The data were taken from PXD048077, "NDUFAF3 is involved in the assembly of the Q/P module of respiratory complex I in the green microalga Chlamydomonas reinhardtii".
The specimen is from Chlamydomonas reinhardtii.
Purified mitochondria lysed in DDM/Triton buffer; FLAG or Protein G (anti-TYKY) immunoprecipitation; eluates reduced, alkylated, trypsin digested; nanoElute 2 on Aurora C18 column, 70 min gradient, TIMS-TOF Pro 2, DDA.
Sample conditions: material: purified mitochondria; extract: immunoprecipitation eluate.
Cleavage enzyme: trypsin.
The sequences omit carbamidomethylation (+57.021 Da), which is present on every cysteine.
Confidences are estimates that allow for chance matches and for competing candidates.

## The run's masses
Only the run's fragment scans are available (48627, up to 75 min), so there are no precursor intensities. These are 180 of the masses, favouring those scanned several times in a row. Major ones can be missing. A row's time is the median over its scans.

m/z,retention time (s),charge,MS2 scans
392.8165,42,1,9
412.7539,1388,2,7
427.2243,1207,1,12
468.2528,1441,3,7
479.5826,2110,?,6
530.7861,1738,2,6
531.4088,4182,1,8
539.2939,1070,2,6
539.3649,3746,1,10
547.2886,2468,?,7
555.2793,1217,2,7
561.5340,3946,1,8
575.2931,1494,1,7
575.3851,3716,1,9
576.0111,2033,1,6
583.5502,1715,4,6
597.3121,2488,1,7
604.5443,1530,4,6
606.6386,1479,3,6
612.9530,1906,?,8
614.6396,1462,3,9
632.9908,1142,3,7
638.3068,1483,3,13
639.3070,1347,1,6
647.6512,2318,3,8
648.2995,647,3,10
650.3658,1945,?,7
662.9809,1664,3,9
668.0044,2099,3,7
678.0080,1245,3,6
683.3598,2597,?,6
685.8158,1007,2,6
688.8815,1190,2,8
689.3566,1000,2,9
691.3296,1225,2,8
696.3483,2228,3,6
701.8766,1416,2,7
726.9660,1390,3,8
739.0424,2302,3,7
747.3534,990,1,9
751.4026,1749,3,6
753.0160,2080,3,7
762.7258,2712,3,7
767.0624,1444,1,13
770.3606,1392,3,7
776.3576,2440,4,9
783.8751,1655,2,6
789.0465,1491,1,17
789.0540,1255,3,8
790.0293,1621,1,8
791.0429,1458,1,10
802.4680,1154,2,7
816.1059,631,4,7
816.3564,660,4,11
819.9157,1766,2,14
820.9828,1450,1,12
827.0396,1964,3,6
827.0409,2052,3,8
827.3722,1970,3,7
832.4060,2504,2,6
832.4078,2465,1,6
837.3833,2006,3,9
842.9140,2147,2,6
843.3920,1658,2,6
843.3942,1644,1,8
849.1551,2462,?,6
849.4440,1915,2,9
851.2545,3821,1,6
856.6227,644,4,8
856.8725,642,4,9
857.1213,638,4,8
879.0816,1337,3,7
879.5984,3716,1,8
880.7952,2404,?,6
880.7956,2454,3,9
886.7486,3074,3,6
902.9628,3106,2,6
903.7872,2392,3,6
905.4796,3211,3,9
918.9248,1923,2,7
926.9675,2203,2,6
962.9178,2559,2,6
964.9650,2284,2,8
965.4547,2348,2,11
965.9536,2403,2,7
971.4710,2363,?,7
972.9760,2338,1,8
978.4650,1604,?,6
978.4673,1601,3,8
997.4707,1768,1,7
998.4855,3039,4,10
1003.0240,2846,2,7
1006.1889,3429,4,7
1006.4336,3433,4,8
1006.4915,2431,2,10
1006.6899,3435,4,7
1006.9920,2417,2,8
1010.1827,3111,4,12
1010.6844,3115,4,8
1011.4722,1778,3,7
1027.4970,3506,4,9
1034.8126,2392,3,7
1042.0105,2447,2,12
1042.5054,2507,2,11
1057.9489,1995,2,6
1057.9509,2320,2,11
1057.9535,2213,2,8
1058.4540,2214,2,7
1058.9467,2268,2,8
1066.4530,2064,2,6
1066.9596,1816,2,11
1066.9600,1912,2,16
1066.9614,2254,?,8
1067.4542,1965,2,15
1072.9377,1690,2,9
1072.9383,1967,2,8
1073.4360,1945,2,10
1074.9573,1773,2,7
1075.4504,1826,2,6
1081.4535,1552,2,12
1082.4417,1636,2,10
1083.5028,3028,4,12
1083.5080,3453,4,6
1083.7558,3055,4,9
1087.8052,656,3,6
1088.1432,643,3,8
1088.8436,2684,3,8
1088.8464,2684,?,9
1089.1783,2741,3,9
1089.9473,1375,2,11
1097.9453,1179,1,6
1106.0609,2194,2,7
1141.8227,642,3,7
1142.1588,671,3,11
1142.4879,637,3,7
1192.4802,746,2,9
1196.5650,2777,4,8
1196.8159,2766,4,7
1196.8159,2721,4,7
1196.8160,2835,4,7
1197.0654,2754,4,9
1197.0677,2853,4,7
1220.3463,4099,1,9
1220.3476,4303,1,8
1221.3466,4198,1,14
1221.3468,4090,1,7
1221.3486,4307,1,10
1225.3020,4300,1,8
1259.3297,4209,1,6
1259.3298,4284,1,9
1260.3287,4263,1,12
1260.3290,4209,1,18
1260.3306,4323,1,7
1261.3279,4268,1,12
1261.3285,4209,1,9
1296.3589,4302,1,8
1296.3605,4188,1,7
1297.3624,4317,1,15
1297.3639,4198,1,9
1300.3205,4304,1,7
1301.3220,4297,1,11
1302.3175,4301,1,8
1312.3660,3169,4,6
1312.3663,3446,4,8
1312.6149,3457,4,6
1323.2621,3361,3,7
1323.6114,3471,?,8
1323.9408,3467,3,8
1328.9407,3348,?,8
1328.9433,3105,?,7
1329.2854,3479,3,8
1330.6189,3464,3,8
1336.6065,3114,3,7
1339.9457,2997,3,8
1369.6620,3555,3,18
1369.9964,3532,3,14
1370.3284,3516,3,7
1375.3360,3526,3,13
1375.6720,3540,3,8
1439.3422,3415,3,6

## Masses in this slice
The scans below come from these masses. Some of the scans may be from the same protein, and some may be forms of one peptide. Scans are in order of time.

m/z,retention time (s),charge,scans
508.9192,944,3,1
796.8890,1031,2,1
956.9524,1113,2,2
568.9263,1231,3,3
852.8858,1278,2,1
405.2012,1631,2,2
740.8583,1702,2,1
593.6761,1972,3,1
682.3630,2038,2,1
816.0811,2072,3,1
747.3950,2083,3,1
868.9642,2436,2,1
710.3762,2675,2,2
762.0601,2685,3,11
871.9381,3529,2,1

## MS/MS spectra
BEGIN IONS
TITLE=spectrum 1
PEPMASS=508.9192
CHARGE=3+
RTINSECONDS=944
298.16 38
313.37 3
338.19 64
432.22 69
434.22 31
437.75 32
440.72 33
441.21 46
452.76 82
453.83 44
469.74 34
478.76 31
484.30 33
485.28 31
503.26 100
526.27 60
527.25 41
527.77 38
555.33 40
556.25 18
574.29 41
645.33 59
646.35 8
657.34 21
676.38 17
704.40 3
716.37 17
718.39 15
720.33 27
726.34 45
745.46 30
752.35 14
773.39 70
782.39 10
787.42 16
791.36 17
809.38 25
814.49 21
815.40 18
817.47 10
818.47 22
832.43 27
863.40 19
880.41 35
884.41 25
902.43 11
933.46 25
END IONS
Ions assigned:
432.22: y4
503.26: y5 +A
574.29: y6 +A
645.33: y7 +A
716.37: y8 +A
773.39: y9 +G
902.43: y10 +E
434.22: y14³⁺
338.19: b3 +HSL
526.27: b5 +ST
752.35: b7 +PE
809.38: b8 +G
880.41: b9 +A
440.72: b9²⁺
884.41: y10-H2O
791.36: b8-H2O
933.46: b10-H2O
Interpretation: HSLSTPEGAAAAAADR
Posterior probability: 99%
From: Uncharacterized protein (CHLRE_06g303850v5, A0A2K3DR53)

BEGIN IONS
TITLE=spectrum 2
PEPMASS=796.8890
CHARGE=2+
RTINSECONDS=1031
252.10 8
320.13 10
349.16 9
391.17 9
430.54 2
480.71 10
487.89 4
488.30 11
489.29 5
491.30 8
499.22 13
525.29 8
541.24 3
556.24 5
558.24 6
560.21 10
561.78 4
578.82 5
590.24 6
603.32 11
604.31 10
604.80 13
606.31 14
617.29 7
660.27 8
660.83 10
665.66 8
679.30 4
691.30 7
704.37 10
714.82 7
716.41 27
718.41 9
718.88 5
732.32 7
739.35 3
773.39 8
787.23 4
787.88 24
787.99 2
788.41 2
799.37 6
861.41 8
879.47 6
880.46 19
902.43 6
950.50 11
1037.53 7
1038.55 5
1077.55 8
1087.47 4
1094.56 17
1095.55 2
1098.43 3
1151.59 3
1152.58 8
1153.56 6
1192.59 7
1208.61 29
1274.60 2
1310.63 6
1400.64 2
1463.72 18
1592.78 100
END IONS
Ions assigned:
488.30: y4
603.32: y5 +D
716.41: y6 +L
879.47: y7 +Y
950.50: y8 +A
1037.53: y9 +S
1094.56: y10 +G
1151.59: y11 +G
1208.61: y12 +G
604.80: y12²⁺
1463.72: y15 +GPT
499.22: b6
556.24: b7 +G
617.29: b13²⁺
1077.55: y10-NH3
1087.47: b12-H2O
1400.64: b15-H2O
787.88: p-H2O²⁺
1592.78: p
Interpretation: (+42.01)-SGPTGGGSAYLDKNAR
Posterior probability: 99%
From: Cytochrome c oxidase assembly factor 6 (CHLRE_10g466000v5, A0A2K3DC94)

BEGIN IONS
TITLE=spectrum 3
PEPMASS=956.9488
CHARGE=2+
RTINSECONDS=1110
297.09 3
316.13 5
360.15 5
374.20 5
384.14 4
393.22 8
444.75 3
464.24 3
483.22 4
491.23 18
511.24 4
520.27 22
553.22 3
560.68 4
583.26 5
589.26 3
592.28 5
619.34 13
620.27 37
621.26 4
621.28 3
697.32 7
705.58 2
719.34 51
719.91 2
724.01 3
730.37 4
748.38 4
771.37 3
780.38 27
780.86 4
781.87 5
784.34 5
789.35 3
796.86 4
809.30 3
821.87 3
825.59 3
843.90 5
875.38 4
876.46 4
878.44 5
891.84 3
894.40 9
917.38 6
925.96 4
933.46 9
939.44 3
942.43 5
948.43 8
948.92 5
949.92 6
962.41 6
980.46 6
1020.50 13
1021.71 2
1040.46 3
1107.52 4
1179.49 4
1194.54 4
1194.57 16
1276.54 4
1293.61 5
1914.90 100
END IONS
Ions assigned: no ion series assigned
Interpretation: no reliable match

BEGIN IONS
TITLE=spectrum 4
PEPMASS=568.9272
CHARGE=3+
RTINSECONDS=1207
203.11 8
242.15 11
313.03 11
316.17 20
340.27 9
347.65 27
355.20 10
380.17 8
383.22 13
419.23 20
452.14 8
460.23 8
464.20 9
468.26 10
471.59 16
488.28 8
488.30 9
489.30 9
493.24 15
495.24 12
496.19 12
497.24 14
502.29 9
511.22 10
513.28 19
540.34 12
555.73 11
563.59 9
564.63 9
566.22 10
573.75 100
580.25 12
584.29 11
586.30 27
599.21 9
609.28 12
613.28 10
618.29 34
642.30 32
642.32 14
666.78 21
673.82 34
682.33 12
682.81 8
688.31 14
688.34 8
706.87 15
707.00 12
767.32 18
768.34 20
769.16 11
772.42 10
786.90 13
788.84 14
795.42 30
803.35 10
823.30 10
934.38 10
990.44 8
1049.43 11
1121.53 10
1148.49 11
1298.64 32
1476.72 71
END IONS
Ions assigned:
380.17: y3 +SHH
566.22: y5 +AD
347.65: y7²⁺ +GA
1049.43: y10 +PEE
573.75: y11²⁺ +P
666.78: y12²⁺ +W
803.35: y15²⁺ +ATT
934.38: y9-H2O
355.20: b4-H2O
1121.53: b11-H2O
Interpretation: VATTWPPEEGAADSHH
Posterior probability: 90%
From: Uncharacterized protein (CHLRE_12g537450v5, A0A2K3D591)

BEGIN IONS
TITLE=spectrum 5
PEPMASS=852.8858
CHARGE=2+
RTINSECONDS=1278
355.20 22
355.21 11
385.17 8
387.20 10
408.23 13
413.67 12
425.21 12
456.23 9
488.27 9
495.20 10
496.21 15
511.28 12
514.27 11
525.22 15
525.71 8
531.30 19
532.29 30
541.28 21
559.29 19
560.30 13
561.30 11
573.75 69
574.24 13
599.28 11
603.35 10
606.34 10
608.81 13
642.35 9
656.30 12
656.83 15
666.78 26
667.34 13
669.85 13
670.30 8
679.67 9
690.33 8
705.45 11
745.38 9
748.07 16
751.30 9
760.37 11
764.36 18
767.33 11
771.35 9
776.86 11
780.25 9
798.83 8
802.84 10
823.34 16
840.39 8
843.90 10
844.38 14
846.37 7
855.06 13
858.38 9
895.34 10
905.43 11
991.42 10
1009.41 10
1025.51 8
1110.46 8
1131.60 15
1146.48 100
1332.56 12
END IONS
Ions assigned:
495.20: y4
823.34: y8
525.22: y10²⁺ +PE
1146.48: y11 +P
573.75: y11²⁺
1332.56: y12 +W
666.78: y12²⁺
559.29: b5
355.20: b4-H2O
541.28: b5-H2O
531.30: a5
844.38: p-NH3²⁺
Interpretation: VATTWPPEEGAADSHH
Posterior probability: 90%
From: Uncharacterized protein (CHLRE_12g537450v5, A0A2K3D591)

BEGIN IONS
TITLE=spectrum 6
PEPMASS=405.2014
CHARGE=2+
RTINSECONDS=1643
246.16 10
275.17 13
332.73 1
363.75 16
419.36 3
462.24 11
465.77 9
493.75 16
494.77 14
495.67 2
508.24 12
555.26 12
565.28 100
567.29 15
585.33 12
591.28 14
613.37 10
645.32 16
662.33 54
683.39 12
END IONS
Ions assigned:
246.16: y2 +AR
508.24: y4 +FD
565.28: y5 +G
662.33: y6 +P
Interpretation: FPGFDAR
Posterior probability: 98%
From: Uncharacterized protein (CHLRE_06g303850v5, A0A2K3DR53)

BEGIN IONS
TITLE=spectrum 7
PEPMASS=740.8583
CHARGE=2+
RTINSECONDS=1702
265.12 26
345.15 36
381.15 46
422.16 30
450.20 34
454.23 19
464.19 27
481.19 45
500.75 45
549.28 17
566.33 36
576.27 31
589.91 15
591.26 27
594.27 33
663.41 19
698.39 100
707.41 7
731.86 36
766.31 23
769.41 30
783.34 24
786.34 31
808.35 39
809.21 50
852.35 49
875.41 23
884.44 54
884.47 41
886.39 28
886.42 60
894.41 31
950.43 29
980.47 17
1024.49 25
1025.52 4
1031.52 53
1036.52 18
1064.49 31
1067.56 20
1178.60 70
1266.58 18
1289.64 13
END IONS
Ions assigned:
698.39: y7
769.41: y8 +A
884.44: y9 +D
1031.52: y10 +F
1178.60: y11 +F
450.20: b4
783.34: b7 +FDA
1289.64: y12-NH3
766.31: b7-NH3
731.86: p-H2O²⁺
Interpretation: SSQFFDAPNGPSVK
Posterior probability: 90%
From: Uncharacterized protein (CHLRE_06g293850v5, A8JFK6)

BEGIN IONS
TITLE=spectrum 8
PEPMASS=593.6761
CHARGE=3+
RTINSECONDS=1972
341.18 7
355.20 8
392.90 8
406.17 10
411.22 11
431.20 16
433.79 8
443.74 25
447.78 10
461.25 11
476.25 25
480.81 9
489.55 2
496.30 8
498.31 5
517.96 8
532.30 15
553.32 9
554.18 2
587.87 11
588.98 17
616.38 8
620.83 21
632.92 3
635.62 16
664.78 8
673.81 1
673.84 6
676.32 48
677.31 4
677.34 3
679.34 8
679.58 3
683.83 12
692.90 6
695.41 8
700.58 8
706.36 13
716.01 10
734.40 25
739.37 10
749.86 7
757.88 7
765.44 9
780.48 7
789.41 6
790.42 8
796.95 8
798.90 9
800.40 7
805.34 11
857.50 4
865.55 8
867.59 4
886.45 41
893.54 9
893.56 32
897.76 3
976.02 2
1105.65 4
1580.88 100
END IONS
Ions assigned:
476.25: y4
676.32: y6 +AE
789.41: y7 +L
886.45: y8 +P
443.74: y8²⁺
620.83: y12²⁺
734.40: y14²⁺ +AR
1580.88: y15 +L
780.48: b8
893.56: b9 +L
587.87: b12²⁺ +PLA
411.22: int PLAE
Interpretation: VVLARPGSLPLAEAETR
Posterior probability: 99%
From: C2 domain-containing protein (CHLRE_10g450850v5, A0A2K3DB58)

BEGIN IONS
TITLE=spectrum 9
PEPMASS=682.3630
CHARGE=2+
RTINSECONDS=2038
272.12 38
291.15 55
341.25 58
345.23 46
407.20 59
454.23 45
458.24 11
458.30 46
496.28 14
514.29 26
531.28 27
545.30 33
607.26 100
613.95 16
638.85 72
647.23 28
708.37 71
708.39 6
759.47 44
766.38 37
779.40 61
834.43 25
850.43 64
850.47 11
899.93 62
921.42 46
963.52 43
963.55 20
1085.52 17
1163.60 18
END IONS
Ions assigned:
345.23: y3 +GLR
545.30: y5 +EA
708.37: y6 +Y
779.40: y7 +A
850.43: y8 +A
963.52: y9 +L
1163.60: y11 +EA
514.29: b5
496.28: b5-H2O
Interpretation: LSEALAAYEAGLR
Posterior probability: 99%
From: Peptidase M3A/M3B catalytic domain-containing protein (CHLRE_02g073400v5, A0A2K3DZZ0)

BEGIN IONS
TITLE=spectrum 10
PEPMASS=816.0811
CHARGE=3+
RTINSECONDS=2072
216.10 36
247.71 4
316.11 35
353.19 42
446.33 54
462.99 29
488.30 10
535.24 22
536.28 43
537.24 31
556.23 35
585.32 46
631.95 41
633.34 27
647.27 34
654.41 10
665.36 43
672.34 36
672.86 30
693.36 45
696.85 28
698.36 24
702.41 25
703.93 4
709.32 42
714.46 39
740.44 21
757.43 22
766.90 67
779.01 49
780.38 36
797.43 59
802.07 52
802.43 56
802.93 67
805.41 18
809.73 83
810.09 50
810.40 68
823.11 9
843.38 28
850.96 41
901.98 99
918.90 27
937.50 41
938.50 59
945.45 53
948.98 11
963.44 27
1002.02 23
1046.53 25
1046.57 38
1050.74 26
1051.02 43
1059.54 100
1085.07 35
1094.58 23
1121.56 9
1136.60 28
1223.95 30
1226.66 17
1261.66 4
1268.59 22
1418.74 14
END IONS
Ions assigned:
1046.53: y10
1261.66: y12 +SK
766.90: y15²⁺ +TGL
802.43: y16²⁺ +A
901.98: y18²⁺ +AQ
937.50: y19²⁺ +A
1002.02: y20²⁺ +E
1059.54: y21²⁺ +D
216.10: b2 +TN
843.38: b8
1051.02: y21-NH3²⁺
556.23: b5-NH3
810.09: p-H2O³⁺
810.40: p-NH3³⁺
316.11: int DEA
802.93: y16²⁺ isotope
Interpretation: TNLDEAAQATGLSKPAVSADLMSR
Posterior probability: 90%
From: Succinate-semialdehyde dehydrogenase, mitochondrial (CHLRE_08g381702v5, A0A2K3DI27)

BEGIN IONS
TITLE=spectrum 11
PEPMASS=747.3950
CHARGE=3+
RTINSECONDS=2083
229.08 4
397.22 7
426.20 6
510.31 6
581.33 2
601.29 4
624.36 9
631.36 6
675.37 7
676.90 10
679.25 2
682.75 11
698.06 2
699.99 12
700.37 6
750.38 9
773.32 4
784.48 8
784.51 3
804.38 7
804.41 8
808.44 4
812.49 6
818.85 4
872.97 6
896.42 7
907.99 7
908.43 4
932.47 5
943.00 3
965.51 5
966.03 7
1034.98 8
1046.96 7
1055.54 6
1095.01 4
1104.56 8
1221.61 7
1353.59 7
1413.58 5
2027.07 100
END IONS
Ions assigned:
675.37: y6
804.41: y7 +E
932.47: y8 +Q
1104.56: y10 +AT
907.99: y17²⁺
965.51: y18²⁺ +D
2027.07: y19 +P
426.20: b5
601.29: y11-H2O²⁺
750.38: y14-H2O²⁺
581.33: int PDALIA
Interpretation: AAAPDALIAKVDATQEESLAQK
Posterior probability: 90%
From: Protein disulfide-isomerase (PDI, O48949)

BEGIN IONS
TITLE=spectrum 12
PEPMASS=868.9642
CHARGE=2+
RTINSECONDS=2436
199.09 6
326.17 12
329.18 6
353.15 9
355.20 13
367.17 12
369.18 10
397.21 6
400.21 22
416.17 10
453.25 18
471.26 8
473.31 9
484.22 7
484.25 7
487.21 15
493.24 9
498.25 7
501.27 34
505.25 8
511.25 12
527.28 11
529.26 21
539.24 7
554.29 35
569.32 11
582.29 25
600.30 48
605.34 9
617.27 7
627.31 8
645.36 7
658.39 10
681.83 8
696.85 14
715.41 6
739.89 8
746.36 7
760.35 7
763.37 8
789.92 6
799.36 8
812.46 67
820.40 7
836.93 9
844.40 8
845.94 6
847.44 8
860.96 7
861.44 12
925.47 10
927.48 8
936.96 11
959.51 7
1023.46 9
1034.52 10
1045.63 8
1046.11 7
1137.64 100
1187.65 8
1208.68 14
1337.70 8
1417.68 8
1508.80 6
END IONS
Ions assigned:
658.39: y6
715.41: y7 +G
812.46: y8 +P
927.48: y9 +D
1137.64: y11 +PL
569.32: y11²⁺
1208.68: y12 +A
1337.70: y13 +E
789.92: y16²⁺ +GLA
329.18: b4
400.21: b5 +A
529.26: b6 +E
600.30: b7 +A
925.47: b10 +PLD
511.25: b6-H2O
582.29: b7-H2O
501.27: a6
326.17: int PLD
369.18: int AEAP
397.21: int APLD
Interpretation: ASGLAEAPLDPGAGELLR
Posterior probability: 99%
From: Peptidase M3A/M3B catalytic domain-containing protein (CHLRE_02g073400v5, A0A2K3DZZ0)

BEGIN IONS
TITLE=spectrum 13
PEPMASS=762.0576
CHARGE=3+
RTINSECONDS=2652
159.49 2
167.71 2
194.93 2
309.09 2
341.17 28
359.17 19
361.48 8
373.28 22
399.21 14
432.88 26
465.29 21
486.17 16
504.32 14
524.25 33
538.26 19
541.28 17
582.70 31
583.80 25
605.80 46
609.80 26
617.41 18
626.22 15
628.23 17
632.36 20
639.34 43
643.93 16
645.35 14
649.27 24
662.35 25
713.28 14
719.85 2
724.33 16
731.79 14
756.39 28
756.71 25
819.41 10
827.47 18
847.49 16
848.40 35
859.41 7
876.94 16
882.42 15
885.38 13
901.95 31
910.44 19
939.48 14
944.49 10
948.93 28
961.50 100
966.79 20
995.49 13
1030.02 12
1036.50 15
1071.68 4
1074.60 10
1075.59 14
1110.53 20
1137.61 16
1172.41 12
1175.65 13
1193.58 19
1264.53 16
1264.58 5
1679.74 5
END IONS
Ions assigned: no ion series assigned
Interpretation: no peptide assigned

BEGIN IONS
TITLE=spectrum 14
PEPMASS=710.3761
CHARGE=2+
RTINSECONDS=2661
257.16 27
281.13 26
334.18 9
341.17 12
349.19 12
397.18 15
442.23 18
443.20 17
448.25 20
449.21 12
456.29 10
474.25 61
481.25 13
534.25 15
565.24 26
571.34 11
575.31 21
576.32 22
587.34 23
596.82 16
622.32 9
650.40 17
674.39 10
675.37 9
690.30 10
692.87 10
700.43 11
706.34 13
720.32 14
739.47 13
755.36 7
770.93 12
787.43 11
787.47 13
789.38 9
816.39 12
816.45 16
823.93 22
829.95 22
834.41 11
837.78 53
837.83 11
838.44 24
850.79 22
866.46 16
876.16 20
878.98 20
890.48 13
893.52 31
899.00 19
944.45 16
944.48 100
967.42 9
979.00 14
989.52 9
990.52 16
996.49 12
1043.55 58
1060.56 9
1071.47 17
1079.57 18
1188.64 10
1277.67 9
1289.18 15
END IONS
Ions assigned:
474.25: y4
587.34: y5 +I
700.43: y6 +L
944.48: y8 +ED
1277.67: y11 +AYV
720.32: b7
1043.55: b10 +LIP
334.18: int AYV
Interpretation: AAAYVEDLIPAMR
Posterior probability: 99%
From: Leucine--tRNA ligase (CHLRE_06g293582v5, A0A2K3DQF5)

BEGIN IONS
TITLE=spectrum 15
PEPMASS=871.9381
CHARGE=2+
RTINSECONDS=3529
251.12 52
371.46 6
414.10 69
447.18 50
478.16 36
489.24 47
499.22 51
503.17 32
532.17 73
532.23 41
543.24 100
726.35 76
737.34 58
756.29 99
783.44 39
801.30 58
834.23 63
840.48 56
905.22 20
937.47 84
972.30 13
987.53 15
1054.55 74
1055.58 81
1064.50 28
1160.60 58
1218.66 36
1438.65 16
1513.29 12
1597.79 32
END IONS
Ions assigned: no ion series assigned
Interpretation: no reliable match

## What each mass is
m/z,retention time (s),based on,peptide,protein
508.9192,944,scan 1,HSLSTPEGAAAAAADR,Uncharacterized protein (A0A2K3DR53)
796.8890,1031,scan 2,(+42.01)-SGPTGGGSAYLDKNAR,Cytochrome c oxidase assembly factor 6 (A0A2K3DC94)
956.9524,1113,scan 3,unlabelled,-
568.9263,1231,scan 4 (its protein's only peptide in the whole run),VATTWPPEEGAADSHH,Uncharacterized protein (A0A2K3D591) (rests on one peptide)
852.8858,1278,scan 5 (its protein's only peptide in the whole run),VATTWPPEEGAADSHH,Uncharacterized protein (A0A2K3D591) (rests on one peptide)
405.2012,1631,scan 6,FPGFDAR,Uncharacterized protein (A0A2K3DR53)
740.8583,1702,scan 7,SSQFFDAPNGPSVK,Uncharacterized protein (A8JFK6)
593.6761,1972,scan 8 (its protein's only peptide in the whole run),VVLARPGSLPLAEAETR,C2 domain-containing protein (A0A2K3DB58) (rests on one peptide)
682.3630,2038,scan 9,LSEALAAYEAGLR,Peptidase M3A/M3B catalytic domain-containing protein (A0A2K3DZZ0)
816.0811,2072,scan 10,TNLDEAAQATGLSKPAVSADLMSR,"Succinate-semialdehyde dehydrogenase, mitochondrial (A0A2K3DI27)"
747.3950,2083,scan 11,AAAPDALIAKVDATQEESLAQK,PDI
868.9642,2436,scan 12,ASGLAEAPLDPGAGELLR,Peptidase M3A/M3B catalytic domain-containing protein (A0A2K3DZZ0)
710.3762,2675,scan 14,AAAYVEDLIPAMR,Leucine--tRNA ligase (A0A2K3DQF5)
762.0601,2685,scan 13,unlabelled,-
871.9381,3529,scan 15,unlabelled,-

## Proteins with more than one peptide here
- Scans 1 and 6: 2 peptides of Uncharacterized protein (CHLRE_06g303850v5, A0A2K3DR53). These scans cover residues 196-202 and 350-365 of its 455 residues.
- Scans 9 and 12: 2 peptides of Peptidase M3A/M3B catalytic domain-containing protein (CHLRE_02g073400v5, A0A2K3DZZ0). These scans cover residues 5-17 and 558-575 of its 677 residues.